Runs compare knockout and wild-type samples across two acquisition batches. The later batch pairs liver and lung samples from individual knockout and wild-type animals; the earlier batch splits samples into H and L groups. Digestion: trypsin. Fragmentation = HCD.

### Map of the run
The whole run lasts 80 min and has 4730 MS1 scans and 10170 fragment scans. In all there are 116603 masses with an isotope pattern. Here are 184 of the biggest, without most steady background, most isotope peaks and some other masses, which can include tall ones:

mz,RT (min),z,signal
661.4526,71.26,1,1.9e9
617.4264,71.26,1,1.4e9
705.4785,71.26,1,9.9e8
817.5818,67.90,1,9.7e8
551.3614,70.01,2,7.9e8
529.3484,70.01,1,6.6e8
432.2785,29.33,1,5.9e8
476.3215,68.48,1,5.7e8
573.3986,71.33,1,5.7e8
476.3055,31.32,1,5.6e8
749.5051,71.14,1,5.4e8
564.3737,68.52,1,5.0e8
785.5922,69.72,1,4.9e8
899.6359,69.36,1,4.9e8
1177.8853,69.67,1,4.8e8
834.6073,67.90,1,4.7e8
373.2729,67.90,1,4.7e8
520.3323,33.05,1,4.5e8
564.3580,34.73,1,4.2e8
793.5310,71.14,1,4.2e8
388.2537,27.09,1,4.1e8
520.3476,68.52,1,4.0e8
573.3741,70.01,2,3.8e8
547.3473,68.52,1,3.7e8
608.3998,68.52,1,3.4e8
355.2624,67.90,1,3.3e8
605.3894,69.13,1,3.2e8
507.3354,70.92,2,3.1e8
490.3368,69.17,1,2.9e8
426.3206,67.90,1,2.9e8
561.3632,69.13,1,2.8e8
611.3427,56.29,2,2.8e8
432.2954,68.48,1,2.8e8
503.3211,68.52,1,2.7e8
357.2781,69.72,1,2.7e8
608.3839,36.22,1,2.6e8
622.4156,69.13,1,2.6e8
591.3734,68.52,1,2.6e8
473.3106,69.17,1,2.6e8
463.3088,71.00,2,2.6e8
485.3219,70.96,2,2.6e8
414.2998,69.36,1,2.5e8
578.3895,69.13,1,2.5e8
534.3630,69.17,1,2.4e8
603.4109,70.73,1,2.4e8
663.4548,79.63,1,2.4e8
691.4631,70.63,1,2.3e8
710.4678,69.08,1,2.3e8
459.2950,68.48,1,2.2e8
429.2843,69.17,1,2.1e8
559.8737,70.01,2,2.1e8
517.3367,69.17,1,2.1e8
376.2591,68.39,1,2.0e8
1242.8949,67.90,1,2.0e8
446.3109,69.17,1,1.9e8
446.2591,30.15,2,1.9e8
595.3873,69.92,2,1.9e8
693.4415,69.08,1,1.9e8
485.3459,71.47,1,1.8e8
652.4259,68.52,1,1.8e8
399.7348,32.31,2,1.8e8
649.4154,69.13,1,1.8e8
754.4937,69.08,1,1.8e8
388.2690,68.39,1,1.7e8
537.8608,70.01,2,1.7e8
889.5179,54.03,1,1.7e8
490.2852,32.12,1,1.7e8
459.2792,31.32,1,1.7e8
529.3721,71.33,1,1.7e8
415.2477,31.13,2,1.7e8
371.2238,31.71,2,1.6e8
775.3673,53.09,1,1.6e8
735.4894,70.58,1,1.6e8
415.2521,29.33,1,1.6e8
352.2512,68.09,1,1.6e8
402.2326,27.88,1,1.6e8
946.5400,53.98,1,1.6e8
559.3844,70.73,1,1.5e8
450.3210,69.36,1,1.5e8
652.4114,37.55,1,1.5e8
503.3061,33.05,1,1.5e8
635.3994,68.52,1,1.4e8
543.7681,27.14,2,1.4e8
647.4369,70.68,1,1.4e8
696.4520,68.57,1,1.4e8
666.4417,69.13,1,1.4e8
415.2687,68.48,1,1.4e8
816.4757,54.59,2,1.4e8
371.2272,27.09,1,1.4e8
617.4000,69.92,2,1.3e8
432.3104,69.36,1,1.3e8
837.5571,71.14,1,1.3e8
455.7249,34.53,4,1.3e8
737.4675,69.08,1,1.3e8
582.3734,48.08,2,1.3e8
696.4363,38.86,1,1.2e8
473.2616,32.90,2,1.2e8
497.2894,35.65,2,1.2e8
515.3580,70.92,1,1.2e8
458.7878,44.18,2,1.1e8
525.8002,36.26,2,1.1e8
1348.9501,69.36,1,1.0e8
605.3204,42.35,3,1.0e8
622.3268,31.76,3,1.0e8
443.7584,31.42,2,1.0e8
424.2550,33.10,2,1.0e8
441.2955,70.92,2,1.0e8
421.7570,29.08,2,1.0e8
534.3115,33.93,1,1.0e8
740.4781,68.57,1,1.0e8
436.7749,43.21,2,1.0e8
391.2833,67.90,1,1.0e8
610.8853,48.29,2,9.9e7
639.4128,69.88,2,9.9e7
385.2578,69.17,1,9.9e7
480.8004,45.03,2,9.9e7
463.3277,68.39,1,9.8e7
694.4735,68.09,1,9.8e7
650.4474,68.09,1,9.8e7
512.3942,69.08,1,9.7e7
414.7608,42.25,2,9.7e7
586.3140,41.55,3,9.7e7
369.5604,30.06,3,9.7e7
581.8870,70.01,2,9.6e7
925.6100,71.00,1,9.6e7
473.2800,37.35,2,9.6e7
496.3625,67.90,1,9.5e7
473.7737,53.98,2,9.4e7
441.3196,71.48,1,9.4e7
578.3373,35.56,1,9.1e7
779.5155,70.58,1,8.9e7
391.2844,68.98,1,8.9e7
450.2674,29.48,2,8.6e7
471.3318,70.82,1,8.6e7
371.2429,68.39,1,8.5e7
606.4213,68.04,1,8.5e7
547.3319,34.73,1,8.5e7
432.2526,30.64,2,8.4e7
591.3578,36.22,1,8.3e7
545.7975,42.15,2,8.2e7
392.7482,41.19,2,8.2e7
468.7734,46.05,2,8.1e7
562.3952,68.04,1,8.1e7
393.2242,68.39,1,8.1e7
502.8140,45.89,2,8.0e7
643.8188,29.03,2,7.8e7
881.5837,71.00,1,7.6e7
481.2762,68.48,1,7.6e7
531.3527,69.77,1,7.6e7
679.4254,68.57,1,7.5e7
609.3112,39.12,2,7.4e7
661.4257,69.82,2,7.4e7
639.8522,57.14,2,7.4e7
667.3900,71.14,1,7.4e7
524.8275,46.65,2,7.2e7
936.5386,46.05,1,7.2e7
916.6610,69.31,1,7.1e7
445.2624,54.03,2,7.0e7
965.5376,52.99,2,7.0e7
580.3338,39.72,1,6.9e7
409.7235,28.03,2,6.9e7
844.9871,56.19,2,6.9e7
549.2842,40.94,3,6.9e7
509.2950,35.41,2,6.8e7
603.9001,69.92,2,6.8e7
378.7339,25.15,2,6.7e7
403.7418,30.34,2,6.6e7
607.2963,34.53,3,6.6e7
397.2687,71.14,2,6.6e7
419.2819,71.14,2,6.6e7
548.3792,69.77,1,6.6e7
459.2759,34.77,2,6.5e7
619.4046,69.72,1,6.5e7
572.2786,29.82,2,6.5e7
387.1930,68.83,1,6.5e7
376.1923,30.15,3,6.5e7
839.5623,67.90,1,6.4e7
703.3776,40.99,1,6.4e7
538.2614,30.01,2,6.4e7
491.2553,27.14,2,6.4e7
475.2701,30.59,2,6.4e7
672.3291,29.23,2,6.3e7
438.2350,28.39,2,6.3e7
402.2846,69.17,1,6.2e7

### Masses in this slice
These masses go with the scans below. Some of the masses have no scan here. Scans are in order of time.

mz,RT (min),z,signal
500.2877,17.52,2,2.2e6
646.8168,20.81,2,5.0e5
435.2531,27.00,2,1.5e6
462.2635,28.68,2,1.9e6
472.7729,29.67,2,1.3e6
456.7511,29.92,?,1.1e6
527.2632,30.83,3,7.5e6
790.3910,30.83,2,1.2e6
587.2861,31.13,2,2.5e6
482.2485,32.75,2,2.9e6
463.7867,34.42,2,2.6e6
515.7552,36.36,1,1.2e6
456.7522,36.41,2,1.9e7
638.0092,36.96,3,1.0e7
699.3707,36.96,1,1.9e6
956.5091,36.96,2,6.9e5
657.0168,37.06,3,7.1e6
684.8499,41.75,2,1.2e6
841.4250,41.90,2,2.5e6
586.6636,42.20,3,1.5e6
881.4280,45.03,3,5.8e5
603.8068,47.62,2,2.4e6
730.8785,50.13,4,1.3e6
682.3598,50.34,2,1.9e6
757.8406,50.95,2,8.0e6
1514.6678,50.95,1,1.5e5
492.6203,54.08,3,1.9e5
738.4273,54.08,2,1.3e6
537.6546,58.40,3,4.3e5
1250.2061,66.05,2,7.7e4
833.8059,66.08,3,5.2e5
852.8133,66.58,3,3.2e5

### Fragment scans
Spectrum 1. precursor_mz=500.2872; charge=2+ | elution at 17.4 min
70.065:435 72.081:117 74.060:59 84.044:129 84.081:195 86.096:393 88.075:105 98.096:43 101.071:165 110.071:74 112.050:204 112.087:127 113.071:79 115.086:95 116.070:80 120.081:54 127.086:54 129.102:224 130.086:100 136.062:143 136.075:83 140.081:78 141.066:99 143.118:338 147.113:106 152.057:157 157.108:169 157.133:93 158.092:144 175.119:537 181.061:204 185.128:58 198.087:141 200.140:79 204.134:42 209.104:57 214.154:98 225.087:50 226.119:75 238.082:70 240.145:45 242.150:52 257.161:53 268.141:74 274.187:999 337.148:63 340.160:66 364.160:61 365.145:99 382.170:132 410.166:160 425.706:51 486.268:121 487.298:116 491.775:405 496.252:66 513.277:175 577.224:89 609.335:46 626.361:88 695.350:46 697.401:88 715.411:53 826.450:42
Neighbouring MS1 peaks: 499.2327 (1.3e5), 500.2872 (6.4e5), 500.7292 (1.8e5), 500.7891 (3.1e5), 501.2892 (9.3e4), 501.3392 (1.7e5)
Plausible peptides:
#1 RQVEIAQR - 0.99
Fragment annotation:
y1+	175.119
y4+	487.298
y6+	715.411
b4+	513.277
b5+	626.361
b6+	697.401
y1-H2O+	157.108
y1-NH3+	158.092
b2-NH3+	268.141
b4-NH3+	496.252
b5-NH3+	609.335
precursor-NH3++	491.775
imm V	72.081
imm E-H2O	84.044
imm L/I	86.096
imm Q	101.071
imm R-NH3	112.087

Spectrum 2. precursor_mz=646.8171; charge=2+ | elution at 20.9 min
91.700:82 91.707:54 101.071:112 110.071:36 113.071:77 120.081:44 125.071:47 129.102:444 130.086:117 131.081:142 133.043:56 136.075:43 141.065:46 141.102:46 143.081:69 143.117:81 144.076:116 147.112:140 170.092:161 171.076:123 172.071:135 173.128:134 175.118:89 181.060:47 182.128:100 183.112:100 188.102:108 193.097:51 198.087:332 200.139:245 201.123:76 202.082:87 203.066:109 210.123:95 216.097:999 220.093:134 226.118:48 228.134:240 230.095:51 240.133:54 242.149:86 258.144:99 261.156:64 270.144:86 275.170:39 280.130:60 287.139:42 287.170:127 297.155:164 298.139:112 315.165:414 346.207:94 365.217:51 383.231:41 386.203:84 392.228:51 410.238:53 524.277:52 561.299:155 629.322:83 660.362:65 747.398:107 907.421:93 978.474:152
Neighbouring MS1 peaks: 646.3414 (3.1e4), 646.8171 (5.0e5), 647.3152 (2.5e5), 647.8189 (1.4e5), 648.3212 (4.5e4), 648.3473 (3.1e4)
Plausible peptides:
#1 [+57.0215]-TGVAC[+57.0215]SVSQAQK - 0.70
Fragment annotation:
y1+	147.112
y2+	275.170
y3+	346.207
y5+	561.299
y6+	660.362
y7+	747.398
y8+	907.421
b2+	216.097
b3+	315.165
b4+	386.203
y1-H2O+	129.102
y1-NH3+	130.086
y2-NH3+	258.144
b2-H2O+	198.087
b3-H2O+	297.155
a1+	131.081
a2+	188.102
a3+	287.170
int(GVA)	228.134
imm Q	101.071
imm C(cam)	133.043

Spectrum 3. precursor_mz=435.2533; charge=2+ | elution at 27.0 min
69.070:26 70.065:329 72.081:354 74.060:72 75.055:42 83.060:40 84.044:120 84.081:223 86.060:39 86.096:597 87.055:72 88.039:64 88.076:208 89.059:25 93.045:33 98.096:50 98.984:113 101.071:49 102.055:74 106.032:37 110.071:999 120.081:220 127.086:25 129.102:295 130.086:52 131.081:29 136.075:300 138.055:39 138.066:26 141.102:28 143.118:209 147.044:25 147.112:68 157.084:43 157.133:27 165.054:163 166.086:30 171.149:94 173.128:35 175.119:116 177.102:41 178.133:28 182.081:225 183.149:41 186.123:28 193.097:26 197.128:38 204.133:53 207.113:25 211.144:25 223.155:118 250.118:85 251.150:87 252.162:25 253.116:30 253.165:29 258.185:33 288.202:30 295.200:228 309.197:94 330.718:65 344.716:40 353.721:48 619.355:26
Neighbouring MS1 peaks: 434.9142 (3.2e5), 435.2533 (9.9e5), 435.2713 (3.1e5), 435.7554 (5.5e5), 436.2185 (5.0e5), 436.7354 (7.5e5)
Plausible peptides: unassigned

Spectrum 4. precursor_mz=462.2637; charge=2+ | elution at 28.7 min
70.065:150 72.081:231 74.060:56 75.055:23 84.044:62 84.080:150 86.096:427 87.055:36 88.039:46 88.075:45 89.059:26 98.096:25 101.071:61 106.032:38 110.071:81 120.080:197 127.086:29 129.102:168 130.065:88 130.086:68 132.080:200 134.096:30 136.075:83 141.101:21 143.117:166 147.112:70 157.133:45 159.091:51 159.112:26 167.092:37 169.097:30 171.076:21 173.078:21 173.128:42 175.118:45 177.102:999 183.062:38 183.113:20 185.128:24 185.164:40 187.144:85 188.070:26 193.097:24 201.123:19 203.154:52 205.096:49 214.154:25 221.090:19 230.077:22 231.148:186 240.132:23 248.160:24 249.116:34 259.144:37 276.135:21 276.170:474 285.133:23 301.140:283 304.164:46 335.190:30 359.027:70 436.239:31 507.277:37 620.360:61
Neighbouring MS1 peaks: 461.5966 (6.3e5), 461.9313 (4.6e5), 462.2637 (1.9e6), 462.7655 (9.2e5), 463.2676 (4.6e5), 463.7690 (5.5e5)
Plausible peptides:
#1 [+57.0215]-FVIATSTK - 0.75
Fragment annotation:
y1+	147.112
y2+	248.160
y3+	335.190
y4+	436.239
y5+	507.277
y6+	620.360
b1+	205.096
b2+	304.164
y1-H2O+	129.102
y1-NH3+	130.086
a1+	177.102
a2+	276.170
int(IA-CO)	157.133
int(IA)	185.128
imm V	72.081
imm T	74.060
imm K-NH3	84.080
imm L/I	86.096
imm F	120.080

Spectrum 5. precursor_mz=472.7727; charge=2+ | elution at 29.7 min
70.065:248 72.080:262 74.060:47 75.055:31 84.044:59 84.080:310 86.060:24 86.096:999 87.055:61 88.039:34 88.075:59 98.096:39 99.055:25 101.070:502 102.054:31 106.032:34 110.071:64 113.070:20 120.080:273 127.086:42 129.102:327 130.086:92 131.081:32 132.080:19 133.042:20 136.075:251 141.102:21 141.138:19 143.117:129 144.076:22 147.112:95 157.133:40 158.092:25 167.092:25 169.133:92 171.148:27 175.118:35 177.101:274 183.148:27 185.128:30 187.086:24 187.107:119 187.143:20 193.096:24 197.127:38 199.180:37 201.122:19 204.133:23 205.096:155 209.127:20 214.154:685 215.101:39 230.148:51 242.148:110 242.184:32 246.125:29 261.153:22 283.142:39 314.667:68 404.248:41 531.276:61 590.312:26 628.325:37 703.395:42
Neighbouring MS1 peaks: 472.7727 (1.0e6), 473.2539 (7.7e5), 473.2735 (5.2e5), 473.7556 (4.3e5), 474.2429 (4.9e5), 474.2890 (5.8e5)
Plausible peptides:
#1 [+57.0215]-ALIADSGLK - 0.65
Fragment annotation:
y1+	147.112
y4+	404.248
y6+	590.312
y7+	703.395
b2+	242.148
b6+	628.325
y1-H2O+	129.102
y1-NH3+	130.086
y2-H2O+	242.184
a1+	101.070
a2+	214.154
int(IA-CO)	157.133
int(IA)	185.128
imm K-NH3	84.080
imm L/I	86.096
imm D	88.039

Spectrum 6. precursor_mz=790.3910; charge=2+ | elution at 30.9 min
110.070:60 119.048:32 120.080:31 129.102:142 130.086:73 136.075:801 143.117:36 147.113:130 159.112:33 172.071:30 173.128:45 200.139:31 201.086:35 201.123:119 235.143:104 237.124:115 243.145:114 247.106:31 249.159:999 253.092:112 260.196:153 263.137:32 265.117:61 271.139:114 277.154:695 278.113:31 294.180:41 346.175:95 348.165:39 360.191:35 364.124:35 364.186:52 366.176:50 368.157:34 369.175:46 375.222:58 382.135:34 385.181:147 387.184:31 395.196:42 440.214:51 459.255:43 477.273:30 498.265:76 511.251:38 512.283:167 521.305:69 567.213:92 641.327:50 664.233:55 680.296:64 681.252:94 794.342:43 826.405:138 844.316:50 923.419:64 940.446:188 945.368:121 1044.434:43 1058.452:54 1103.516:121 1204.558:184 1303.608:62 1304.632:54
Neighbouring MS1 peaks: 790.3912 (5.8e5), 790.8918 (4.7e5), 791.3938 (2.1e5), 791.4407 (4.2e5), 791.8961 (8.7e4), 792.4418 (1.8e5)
Plausible peptides:
#1 LYVTYNGQEHDIK - 0.99
Fragment annotation:
y1+	147.113
y2+	260.196
y3+	375.222
y4+	512.283
y5+	641.327
y7+	826.405
y8+	940.446
y9+	1103.516
y10+	1204.558
y11+	1303.608
b2+	277.154
b4+	477.273
y1-H2O+	129.102
y1-NH3+	130.086
y8-NH3+	923.419
b4-H2O+	459.255
a2+	249.159
int(NG)	172.071
int(VT-CO)	173.128
int(VT)	201.123
int(YV-CO)	235.143
int(TY-CO)	237.124
int(TY-H2O)	247.106
int(HD)	253.092
int(YV)	263.137
int(TY)	265.117
int(YN)	278.113
int(YVT-H2O)	346.175
int(EHD-H2O)	364.124
int(YVT)	364.186
int(HDI)	366.176
int(EHD)	382.135
imm H	110.070
imm Y	136.075

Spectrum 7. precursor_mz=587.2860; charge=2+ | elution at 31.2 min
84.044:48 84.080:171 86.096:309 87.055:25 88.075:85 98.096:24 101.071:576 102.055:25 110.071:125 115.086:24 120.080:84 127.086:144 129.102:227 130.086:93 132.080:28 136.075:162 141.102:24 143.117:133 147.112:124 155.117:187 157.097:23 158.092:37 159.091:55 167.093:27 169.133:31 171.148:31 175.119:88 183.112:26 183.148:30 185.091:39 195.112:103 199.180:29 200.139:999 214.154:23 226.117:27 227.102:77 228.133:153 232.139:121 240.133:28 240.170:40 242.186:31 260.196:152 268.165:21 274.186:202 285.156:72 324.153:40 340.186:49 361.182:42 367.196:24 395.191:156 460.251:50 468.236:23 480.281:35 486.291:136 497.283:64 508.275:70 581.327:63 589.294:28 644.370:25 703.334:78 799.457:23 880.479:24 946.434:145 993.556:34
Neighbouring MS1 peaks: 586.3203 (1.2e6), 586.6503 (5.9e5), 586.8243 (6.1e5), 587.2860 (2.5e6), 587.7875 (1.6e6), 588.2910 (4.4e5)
Plausible peptides:
#1 [+57.0215]-AVGWNEVEGR - 0.70
Fragment annotation:
y1+	175.119
y2+	232.139
y3+	361.182
y4+	460.251
y5+	589.294
y6+	703.334
y8+	946.434
b2+	228.133
b3+	285.156
y1-NH3+	158.092
a1+	101.071
a2+	200.139
imm E-H2O	84.044
imm N	87.055
imm E	102.055
imm W	159.091

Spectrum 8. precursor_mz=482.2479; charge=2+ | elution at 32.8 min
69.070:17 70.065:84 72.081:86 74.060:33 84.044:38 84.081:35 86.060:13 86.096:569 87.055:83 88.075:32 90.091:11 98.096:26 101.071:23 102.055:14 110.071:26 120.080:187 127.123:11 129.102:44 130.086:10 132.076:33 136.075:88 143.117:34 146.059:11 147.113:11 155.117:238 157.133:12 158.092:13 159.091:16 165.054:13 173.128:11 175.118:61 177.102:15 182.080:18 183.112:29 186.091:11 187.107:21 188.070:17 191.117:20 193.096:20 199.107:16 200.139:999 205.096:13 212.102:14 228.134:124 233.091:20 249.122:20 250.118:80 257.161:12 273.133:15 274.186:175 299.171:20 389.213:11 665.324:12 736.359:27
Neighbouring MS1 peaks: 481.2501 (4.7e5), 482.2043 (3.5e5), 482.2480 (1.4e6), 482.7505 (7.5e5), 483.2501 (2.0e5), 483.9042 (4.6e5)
Plausible peptides:
#1 [+57.0215]-GIAFEDVR - 0.55
Fragment annotation:
y1+	175.118
y2+	274.186
y3+	389.213
y5+	665.324
y6+	736.359
b2+	228.134
b3+	299.171
y1-NH3+	158.092
y2-NH3+	257.161
a1+	87.055
a2+	200.139
imm V	72.081
imm E-H2O	84.044
imm L/I	86.096
imm E	102.055
imm F	120.080

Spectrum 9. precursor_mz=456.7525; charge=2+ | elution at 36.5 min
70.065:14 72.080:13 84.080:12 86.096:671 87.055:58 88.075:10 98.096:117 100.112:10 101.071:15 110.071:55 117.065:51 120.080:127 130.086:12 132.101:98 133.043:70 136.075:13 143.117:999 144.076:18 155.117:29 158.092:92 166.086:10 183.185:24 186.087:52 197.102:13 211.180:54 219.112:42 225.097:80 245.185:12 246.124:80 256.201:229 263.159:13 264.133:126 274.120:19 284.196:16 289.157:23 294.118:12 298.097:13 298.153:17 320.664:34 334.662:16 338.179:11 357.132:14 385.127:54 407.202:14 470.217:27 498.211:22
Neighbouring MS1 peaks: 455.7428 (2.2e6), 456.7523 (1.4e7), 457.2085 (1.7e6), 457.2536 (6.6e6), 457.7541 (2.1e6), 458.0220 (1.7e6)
Plausible peptides: no reliable match

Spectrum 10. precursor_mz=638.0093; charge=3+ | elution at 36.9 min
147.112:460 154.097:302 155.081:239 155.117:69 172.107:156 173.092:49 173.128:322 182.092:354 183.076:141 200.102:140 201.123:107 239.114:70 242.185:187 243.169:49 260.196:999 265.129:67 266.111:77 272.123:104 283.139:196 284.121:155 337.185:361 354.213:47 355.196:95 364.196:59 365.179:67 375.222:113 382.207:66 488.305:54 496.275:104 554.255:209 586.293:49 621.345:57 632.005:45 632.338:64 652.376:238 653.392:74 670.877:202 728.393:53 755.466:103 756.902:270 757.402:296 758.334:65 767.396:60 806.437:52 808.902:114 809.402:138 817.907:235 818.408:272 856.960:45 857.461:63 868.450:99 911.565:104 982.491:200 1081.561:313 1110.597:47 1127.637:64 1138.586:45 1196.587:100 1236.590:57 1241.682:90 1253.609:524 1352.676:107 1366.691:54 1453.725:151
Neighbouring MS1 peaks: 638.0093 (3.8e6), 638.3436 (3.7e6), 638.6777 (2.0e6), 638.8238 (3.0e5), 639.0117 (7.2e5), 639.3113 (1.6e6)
Plausible peptides:
#1 QATVGDVNTDRPGLLDLK - 0.99
Fragment annotation:
y1+	147.112
y2+	260.196
y3+	375.222
y4+	488.305
y7+	755.466
y8+	911.565
y10+	1127.637
y11+	1241.682
y11++	621.345
y12++	670.877
y13++	728.393
y14++	756.902
y15++	806.437
y16++	856.960
b2+	200.102
y2-H2O+	242.185
y2-NH3+	243.169
b2-H2O+	182.092
b2-NH3+	183.076
b3-H2O+	283.139
b3-NH3+	284.121
b4-H2O+	382.207
b6-H2O+	554.255
b12-H2O+	1236.590
b16-H2O++	817.907
a2+	172.107
precursor-H2O+++	632.005
precursor-NH3+++	632.338
int(PG)	155.081
int(AT)	173.092
int(TV-CO)	173.128
int(TV)	201.123
int(VGD)	272.123
int(PGLLD)	496.275
y14++ 13C	757.402
b16-H2O++ 13C	818.408
y16++ 13C	857.461

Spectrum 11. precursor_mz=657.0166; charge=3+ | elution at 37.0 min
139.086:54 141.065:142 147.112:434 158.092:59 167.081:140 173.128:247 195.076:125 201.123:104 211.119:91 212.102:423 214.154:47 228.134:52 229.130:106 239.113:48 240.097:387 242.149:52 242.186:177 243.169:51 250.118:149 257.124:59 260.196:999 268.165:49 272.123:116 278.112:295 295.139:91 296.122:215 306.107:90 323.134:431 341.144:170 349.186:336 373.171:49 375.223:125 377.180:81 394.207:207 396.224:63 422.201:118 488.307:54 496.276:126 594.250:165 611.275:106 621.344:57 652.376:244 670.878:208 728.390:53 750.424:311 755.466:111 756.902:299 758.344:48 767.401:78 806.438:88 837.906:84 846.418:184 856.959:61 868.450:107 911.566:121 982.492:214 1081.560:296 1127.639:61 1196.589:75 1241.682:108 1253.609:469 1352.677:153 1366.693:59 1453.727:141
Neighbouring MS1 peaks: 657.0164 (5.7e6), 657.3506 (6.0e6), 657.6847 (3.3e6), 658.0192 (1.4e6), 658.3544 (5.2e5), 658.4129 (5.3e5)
Compared with scan 10, this peptide measures about 57.02 Da heavier. Shared peaks include scan 10's y10+, y11+, y11++, y12++, y13++, y14++, y15++ and y16++. Moved by the same mass: that scan's b2+ to 257.124.
Plausible peptides:
#1 [+57.0215]-QATVGDVNTDRPGLLDLK - 0.50
Fragment annotation:
y1+	147.112
y2+	260.196
y3+	375.223
y4+	488.307
y7+	755.466
y8+	911.566
y10+	1127.639
y11+	1241.682
y11++	621.344
y12++	670.878
y13++	728.390
y14++	756.902
y15++	806.438
y16++	856.959
b2+	257.124
y2-H2O+	242.186
y2-NH3+	243.169
b2-H2O+	239.113
b2-NH3+	240.097
b3-NH3+	341.144
b6-H2O+	611.275
b16-H2O++	846.418
a1+	158.092
a2+	229.130
int(PGL)	268.165
int(VGD)	272.123
int(TVGD)	373.171
int(PGLLD)	496.276

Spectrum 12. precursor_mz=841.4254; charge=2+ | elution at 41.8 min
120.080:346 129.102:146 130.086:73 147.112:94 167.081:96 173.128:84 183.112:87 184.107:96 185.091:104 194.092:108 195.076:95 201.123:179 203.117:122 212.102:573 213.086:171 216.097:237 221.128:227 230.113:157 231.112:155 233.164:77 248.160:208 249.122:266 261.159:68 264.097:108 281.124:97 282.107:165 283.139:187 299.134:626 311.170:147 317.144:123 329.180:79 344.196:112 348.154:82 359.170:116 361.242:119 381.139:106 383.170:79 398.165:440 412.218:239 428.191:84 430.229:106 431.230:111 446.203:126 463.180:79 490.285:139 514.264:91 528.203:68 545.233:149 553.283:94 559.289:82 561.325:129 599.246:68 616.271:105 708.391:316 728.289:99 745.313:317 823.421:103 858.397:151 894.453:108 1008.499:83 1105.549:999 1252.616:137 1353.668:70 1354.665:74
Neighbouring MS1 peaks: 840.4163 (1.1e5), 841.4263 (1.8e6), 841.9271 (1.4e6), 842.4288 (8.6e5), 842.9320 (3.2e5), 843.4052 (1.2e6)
Plausible peptides:
#1 LSQTFPNADFAEITK - 0.99
Fragment annotation:
y1+	147.112
y2+	248.160
y3+	361.242
y4+	490.285
y5+	561.325
y6+	708.391
y7+	823.421
y7++	412.218
y8+	894.453
y9+	1008.499
y10+	1105.549
y10++	553.283
y11+	1252.616
y12+	1353.668
b2+	201.123
b3+	329.180
b4+	430.229
y1-H2O+	129.102
y1-NH3+	130.086
b2-H2O+	183.112
b3-H2O+	311.170
b5-H2O+	559.289
a2+	173.128
int(PNA)	283.139
int(SQT-H2O)	299.134
int(SQT)	317.144
int(FAE)	348.154
int(FPN)	359.170
int(PNAD)	398.165
int(DFAE)	463.180
int(PNADF)	545.233
int(PNADFA)	616.271
imm F	120.080
y12+ 13C	1354.665

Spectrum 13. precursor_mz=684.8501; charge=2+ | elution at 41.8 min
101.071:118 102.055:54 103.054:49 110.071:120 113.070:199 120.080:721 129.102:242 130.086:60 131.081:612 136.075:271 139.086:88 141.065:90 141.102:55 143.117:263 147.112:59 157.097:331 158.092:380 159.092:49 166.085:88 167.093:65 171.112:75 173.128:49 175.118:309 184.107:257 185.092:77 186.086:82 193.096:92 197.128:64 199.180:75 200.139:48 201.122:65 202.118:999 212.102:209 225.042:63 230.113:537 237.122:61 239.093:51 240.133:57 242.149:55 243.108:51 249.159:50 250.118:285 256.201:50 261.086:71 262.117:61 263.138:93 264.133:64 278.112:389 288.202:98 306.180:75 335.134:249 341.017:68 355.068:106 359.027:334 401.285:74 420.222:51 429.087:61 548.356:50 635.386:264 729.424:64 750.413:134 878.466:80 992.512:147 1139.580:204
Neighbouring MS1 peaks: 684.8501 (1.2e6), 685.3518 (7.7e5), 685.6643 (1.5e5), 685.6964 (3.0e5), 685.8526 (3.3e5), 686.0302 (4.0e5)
Plausible peptides:
#1 [+57.0215]-TAFNQDSFLLR - 0.65
Fragment annotation:
y1+	175.118
y2+	288.202
y3+	401.285
y4+	548.356
y5+	635.386
y6+	750.413
y7+	878.466
y8+	992.512
y9+	1139.580
b2+	230.113
y1-NH3+	158.092
b2-H2O+	212.102
a1+	131.081
a2+	202.118
int(NQ)	243.108
int(FN)	262.117
imm Q	101.071
imm F	120.080

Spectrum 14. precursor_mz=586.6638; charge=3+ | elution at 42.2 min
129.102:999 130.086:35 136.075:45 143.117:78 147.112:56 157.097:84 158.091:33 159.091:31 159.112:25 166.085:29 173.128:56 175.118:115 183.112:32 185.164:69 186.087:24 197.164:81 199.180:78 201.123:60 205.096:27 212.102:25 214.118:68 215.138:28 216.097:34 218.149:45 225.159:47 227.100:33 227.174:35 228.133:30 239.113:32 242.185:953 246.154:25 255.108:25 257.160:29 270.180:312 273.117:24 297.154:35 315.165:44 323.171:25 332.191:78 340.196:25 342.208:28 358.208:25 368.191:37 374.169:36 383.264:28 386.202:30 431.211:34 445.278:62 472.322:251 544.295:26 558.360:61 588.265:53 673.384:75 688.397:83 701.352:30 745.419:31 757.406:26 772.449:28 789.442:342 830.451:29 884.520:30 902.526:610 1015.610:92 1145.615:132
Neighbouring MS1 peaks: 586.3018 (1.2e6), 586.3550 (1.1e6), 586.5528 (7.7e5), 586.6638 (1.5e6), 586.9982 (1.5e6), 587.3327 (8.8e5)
Plausible peptides:
#1 VGGASLKPEFVDIINAK - 0.99
Fragment annotation:
y1+	147.112
y2+	218.149
y3+	332.191
y4+	445.278
y5+	558.360
y6+	673.384
y7+	772.449
y10+	1145.615
b2+	157.097
b3+	214.118
y1-NH3+	130.086
y2-NH3+	201.123
y3-NH3+	315.165
a2+	129.102
int(GGA)	186.087
int(GAS)	216.097
int(GGAS)	273.117
int(PEF)	374.169
int(PEFVD)	588.265
int(PEFVDI)	701.352

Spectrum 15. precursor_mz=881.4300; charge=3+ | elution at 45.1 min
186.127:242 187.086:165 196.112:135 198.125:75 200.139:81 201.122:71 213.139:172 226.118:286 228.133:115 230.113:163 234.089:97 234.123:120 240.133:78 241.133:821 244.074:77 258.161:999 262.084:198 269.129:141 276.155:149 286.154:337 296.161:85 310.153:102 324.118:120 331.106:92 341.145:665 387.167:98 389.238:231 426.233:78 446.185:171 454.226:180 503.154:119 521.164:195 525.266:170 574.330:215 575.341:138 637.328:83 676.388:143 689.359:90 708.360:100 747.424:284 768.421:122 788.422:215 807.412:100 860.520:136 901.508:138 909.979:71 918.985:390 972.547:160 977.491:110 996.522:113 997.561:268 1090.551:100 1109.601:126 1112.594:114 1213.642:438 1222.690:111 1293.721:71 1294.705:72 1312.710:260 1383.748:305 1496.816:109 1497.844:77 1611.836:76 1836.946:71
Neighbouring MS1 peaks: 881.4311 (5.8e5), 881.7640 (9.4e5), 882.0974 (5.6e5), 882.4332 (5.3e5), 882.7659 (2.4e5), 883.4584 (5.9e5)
Plausible peptides:
#1 WVC[+57.0215]TSGDPQDLAVTDHLATSVLEK - 0.99
Fragment annotation:
y2+	276.155
y3+	389.238
y5+	575.341
y6+	676.388
y7+	747.424
y8+	860.520
y9+	997.561
y10+	1112.594
y11+	1213.642
y12+	1312.710
y13+	1383.748
y14+	1496.816
y15+	1611.836
y17+	1836.946
y17++	918.985
b2+	286.154
b3+	446.185
y12-H2O+	1294.705
y17-H2O++	909.979
y21-NH3++	1090.551
a2+	258.161
int(PQ-CO)	198.125
int(VT)	201.122
int(PQ)	226.118
int(C[+57.0215]T-CO)	234.089
int(C[+57.0215]T-H2O)	244.074
int(C[+57.0215]T)	262.084
int(DPQ)	341.145
int(PQDL)	454.226
int(PQDLA)	525.266

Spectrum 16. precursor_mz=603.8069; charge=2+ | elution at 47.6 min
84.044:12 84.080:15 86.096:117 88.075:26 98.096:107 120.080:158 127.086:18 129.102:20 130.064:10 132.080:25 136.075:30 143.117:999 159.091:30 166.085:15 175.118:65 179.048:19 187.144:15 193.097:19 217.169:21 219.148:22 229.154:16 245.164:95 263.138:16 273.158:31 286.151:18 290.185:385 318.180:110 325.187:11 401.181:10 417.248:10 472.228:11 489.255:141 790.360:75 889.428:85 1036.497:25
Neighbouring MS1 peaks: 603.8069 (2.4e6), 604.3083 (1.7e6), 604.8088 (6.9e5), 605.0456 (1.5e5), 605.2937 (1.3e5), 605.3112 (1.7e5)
Plausible peptides:
#1 [+57.0215]-IFVWDWQR - 0.90
Fragment annotation:
y1+	175.118
y3+	489.255
y5+	790.360
y6+	889.428
y7+	1036.497
b2+	318.180
b3+	417.248
y2-NH3+	286.151
y3-NH3+	472.228
a1+	143.117
a2+	290.185
int(VWD)	401.181
imm Q-NH3	84.044
imm L/I	86.096
imm F	120.080
imm W	159.091

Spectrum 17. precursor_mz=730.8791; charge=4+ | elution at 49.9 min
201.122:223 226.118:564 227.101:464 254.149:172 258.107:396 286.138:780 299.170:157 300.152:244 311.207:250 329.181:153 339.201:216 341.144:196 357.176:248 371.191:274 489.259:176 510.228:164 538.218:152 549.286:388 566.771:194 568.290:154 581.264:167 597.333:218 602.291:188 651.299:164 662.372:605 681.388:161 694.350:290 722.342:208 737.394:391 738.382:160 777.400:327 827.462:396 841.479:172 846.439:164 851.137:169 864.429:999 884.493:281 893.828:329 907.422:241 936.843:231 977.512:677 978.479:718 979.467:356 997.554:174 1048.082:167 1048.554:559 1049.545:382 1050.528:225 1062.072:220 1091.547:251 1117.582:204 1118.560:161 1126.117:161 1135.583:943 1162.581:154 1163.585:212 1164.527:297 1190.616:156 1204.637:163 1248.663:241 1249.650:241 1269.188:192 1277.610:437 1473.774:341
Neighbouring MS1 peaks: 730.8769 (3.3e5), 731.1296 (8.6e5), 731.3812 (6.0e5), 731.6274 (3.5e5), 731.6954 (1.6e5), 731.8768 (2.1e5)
Plausible peptides:
#1 VADALANAAGHLDDLPGALSALSDLH[+57.0215]AHK - 0.20
#2 VADALANAAGHLDDLPGALSALSDLHAH[+57.0215]K - 0.20
Same sequence; the site is what is uncertain.
Fragment annotation for the first candidate:
y4+	549.286
y5+	662.372
y6+	777.400
y7+	864.429
y8+	977.512
y8++	489.259
y9+	1048.554
y10+	1135.583
y10++	568.290
y11+	1248.663
y14+	1473.774
y14++	737.394
b3+	286.138
b4+	357.176
y10-H2O+	1117.582
y10-NH3+	1118.560
a4+	329.181
int(PGA)	226.118
int(ADA)	258.107
int(LAN)	299.170
int(DAL)	300.152
int(LPGA)	339.201
int(ADAL)	371.191
int(SDLH[+57.0215])	510.228

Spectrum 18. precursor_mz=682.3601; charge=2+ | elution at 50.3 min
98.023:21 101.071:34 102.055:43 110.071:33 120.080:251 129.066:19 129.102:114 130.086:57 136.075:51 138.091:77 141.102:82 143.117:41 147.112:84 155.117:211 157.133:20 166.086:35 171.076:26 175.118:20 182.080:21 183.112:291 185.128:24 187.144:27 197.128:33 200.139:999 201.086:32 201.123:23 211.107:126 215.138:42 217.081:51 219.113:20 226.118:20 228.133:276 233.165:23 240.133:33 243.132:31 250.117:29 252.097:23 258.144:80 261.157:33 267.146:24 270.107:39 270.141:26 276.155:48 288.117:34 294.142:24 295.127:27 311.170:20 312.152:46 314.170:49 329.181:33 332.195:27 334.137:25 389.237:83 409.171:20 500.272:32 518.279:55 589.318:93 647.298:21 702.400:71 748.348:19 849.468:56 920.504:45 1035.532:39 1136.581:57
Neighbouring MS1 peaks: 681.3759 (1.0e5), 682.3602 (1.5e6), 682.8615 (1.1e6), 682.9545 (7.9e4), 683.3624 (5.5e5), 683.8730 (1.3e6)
Plausible peptides:
#1 NLTDAFLAEIEK - 0.99
Fragment annotation:
y1+	147.112
y2+	276.155
y3+	389.237
y4+	518.279
y5+	589.318
y6+	702.400
y7+	849.468
y8+	920.504
y9+	1035.532
y10+	1136.581
b2+	228.133
b3+	329.181
y1-H2O+	129.102
y1-NH3+	130.086
y2-H2O+	258.144
y4-H2O+	500.272
b2-NH3+	211.107
b3-H2O+	311.170
b3-NH3+	312.152
a2+	200.139
int(LA-CO)	157.133
int(LA)	185.128
int(LT-CO)	187.144
int(LT-H2O)	197.128
int(AE)	201.086
int(LT)	215.138
int(TD)	217.081
int(AF)	219.113
int(FL-CO)	233.165
int(EI)	243.132
int(FL)	261.157
int(TDA-H2O)	270.107
int(TDA)	288.117
int(LAE)	314.170
int(AFL)	332.195
int(DAF)	334.137
imm E	102.055
imm F	120.080

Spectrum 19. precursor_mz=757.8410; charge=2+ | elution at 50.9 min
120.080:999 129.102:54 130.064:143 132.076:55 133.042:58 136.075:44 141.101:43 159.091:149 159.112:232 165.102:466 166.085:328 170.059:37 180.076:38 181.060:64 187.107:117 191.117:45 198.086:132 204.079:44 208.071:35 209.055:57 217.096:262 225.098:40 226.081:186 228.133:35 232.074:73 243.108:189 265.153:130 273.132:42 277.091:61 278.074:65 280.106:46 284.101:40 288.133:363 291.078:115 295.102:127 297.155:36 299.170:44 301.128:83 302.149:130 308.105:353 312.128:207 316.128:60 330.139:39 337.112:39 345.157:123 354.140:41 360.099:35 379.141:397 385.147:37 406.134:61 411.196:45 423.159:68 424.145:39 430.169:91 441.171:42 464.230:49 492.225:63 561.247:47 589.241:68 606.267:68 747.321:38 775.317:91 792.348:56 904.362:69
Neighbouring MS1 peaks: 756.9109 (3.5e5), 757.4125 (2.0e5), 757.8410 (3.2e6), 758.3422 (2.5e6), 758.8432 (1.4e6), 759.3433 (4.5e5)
Plausible peptides:
#1 FC[+57.0215]ALNWENQSVF - 0.99
Fragment annotation:
y1+	166.085
y2+	265.153
b2+	308.105
b3+	379.141
b4+	492.225
b5+	606.267
b6+	792.348
b5-NH3+	589.241
b6-NH3+	775.317
b7-NH3+	904.362
a4+	464.230
int(ALN)	299.170
int(NQS-H2O)	312.128
int(NQS)	330.139
int(C[+57.0215]AL)	345.157
int(NWE)	430.169
imm F	120.080
imm C(cam)	133.042
imm W	159.091

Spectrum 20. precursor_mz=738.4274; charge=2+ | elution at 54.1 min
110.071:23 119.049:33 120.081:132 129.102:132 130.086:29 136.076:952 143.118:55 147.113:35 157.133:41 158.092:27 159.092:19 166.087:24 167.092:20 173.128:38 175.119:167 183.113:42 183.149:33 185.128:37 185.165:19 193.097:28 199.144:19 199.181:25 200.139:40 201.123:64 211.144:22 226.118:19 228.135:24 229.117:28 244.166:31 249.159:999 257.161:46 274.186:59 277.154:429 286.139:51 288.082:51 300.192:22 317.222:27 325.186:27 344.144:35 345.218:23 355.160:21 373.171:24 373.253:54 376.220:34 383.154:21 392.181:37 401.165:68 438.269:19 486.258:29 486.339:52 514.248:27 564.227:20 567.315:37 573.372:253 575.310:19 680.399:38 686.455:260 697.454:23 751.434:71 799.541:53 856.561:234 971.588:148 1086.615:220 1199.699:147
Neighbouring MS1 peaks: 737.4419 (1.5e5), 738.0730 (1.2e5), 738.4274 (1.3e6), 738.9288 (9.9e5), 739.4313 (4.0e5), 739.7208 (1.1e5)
Plausible peptides:
#1 IYIDDGLISLVVR - 0.99
Fragment annotation:
y1+	175.119
y2+	274.186
y3+	373.253
y4+	486.339
y5+	573.372
y6+	686.455
y7+	799.541
y8+	856.561
y9+	971.588
y10+	1086.615
y11+	1199.699
b2+	277.154
y1-NH3+	158.092
y2-NH3+	257.161
a2+	249.159
int(IS-CO)	173.128
int(IS-H2O)	183.113
int(VV)	199.144
int(IS)	201.123
int(ID)	229.117
int(DGL)	286.139
int(DDG)	288.082
int(SLV)	300.192
int(IDD)	344.144
int(YID)	392.181
int(IDDG)	401.165
imm Y	136.076

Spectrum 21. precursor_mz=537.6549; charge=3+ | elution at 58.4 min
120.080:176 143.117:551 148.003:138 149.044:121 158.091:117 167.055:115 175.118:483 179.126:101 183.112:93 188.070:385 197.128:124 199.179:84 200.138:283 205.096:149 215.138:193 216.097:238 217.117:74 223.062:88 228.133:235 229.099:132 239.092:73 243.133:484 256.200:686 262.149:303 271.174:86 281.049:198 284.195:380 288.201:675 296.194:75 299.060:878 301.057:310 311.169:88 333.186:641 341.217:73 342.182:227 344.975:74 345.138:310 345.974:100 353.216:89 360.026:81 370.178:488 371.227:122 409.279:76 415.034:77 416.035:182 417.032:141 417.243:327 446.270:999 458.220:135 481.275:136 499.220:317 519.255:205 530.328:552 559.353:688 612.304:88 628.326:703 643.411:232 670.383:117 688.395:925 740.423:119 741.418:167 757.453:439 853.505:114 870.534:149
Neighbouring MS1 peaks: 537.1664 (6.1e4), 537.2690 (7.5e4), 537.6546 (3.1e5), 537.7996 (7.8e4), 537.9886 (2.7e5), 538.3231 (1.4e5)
Plausible peptides:
#1 [+57.0215]-IISQEILNLIELR - 0.70
Fragment annotation:
y1+	175.118
y2+	288.201
y3+	417.243
y4+	530.328
y5+	643.411
y6+	757.453
y7+	870.534
b2+	284.195
b3+	371.227
b5+	628.326
y1-NH3+	158.091
y2-NH3+	271.174
y6-NH3+	740.423
y7-NH3+	853.505
b3-H2O+	353.216
b4-H2O+	481.275
a1+	143.117
a2+	256.200
int(ILN)	341.217
int(SQE)	345.138
int(ISQE)	458.220

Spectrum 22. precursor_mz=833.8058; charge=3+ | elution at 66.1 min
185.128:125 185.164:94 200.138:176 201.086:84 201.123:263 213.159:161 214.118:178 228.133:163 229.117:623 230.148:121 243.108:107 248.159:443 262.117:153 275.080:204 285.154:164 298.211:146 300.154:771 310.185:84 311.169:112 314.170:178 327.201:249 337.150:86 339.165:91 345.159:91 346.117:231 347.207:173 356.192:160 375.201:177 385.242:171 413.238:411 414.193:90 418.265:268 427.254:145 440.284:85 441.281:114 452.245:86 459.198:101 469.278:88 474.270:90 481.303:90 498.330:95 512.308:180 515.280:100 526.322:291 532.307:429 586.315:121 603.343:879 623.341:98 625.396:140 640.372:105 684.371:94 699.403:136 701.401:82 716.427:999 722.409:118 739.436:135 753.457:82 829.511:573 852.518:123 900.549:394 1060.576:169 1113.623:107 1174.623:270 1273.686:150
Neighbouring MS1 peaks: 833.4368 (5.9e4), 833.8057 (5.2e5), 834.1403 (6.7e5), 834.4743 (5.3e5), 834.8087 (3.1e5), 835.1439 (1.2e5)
Plausible peptides:
#1 VEAILVNIFGGIVNC[+57.0215]AIIANGITK - 0.99
Fragment annotation:
y2+	248.159
y4+	418.265
y5+	532.307
y6+	603.343
y7+	716.427
y8+	829.511
y9+	900.549
y10+	1060.576
y11+	1174.623
y12+	1273.686
b2+	229.117
b3+	300.154
b4+	413.238
b5+	526.322
b6+	625.396
b7+	739.436
b8+	852.518
b11+	1113.623
y2-H2O+	230.148
y5-NH3+	515.280
y6-NH3+	586.315
y7-NH3+	699.403
a2+	201.123
a4+	385.242
a5+	498.330
int(AI)	185.128
int(LV-CO)	185.164
int(NI-CO)	200.138
int(EA)	201.086
int(LV)	213.159
int(VN)	214.118
int(NI)	228.133
int(ANG)	243.108
int(FGG)	262.117
int(NC[+57.0215])	275.080
int(NGI)	285.154
int(AIL)	298.211
int(EAI)	314.170
int(LVN)	327.201
int(C[+57.0215]AI)	345.159
int(NC[+57.0215]A)	346.117
int(IANG)	356.192
int(NIF)	375.201
int(EAIL)	427.254
int(ILVN)	440.284
int(NC[+57.0215]AI)	459.198
int(VNIF)	474.270

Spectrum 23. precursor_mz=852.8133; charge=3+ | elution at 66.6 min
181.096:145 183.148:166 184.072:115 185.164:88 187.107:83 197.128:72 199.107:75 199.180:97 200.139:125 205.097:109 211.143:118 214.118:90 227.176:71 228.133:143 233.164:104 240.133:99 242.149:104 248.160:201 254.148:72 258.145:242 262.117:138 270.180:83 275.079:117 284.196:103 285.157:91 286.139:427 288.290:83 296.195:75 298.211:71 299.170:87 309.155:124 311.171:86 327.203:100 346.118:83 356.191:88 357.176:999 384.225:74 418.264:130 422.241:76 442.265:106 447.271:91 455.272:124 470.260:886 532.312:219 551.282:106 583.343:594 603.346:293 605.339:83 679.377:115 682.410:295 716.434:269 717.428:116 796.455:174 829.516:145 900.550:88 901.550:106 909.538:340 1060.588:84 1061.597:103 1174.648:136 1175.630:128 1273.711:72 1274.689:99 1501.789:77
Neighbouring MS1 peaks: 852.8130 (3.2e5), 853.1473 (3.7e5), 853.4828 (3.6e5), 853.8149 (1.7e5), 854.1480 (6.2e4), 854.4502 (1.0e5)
Relative to scan 22, the neutral mass is about 57.02 Da heavier. The peaks in common include that scan's y2+, y4+, y5+, y6+, y7+, y8+, y9+ and y10+. Moved by the same mass: that scan's b2+ to 286.139, b3+ to 357.176, b4+ to 470.260, b5+ to 583.343, b6+ to 682.410.
Plausible peptides:
#1 [+57.0215]-VEAILVNIFGGIVNC[+57.0215]AIIANGITK - 0.75
Fragment annotation:
y2+	248.160
y4+	418.264
y5+	532.312
y6+	603.346
y7+	716.434
y8+	829.516
y9+	900.550
y10+	1060.588
b2+	286.139
b3+	357.176
b4+	470.260
b5+	583.343
b6+	682.410
b7+	796.455
b8+	909.538
y9-NH3++	442.265
a2+	258.145
int(IL-CO)	199.180
int(NI-CO)	200.139
int(FG)	205.097
int(VN)	214.118
int(IL)	227.176
int(NI)	228.133
int(FGG)	262.117
int(GIV)	270.180
int(NC[+57.0215])	275.079
int(NGI)	285.157
int(AIL)	298.211
int(IAN)	299.170
int(LVN)	327.203
int(NC[+57.0215]A)	346.118
int(IANG)	356.191
int(GIVN)	384.225
y10+ 13C	1061.597

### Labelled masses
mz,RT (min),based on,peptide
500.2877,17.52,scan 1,RQVEIAQR
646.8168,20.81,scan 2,[+57.0215]-TGVAC[+57.0215]SVSQAQK (uncertain)
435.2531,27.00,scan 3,unknown
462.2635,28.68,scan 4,[+57.0215]-FVIATSTK (uncertain)
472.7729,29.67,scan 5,[+57.0215]-ALIADSGLK (uncertain)
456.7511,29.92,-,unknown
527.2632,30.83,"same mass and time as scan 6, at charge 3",LYVTYNGQEHDIK
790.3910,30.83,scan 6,LYVTYNGQEHDIK
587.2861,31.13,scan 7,[+57.0215]-AVGWNEVEGR (uncertain)
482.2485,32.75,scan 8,[+57.0215]-GIAFEDVR (uncertain)
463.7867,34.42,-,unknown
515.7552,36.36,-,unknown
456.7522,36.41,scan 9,unknown
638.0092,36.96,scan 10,QATVGDVNTDRPGLLDLK
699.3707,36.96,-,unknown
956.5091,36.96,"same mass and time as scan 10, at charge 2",QATVGDVNTDRPGLLDLK
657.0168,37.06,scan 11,[+57.0215]-QATVGDVNTDRPGLLDLK (uncertain)
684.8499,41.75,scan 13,[+57.0215]-TAFNQDSFLLR (uncertain)
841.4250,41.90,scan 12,LSQTFPNADFAEITK
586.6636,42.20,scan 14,VGGASLKPEFVDIINAK
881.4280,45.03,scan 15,WVC[+57.0215]TSGDPQDLAVTDHLATSVLEK
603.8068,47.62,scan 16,[+57.0215]-IFVWDWQR
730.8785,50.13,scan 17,VADALANAAGHLDDLPGALSALSDLH[+57.0215]AHK (only a guess)
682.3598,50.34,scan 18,NLTDAFLAEIEK
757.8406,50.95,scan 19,FC[+57.0215]ALNWENQSVF
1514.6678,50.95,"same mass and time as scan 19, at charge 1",FC[+57.0215]ALNWENQSVF
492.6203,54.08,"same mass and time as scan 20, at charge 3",IYIDDGLISLVVR
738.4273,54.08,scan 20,IYIDDGLISLVVR
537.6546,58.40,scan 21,[+57.0215]-IISQEILNLIELR (uncertain)
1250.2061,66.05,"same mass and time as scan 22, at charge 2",VEAILVNIFGGIVNC[+57.0215]AIIANGITK
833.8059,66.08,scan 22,VEAILVNIFGGIVNC[+57.0215]AIIANGITK
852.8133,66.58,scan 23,[+57.0215]-VEAILVNIFGGIVNC[+57.0215]AIIANGITK (uncertain)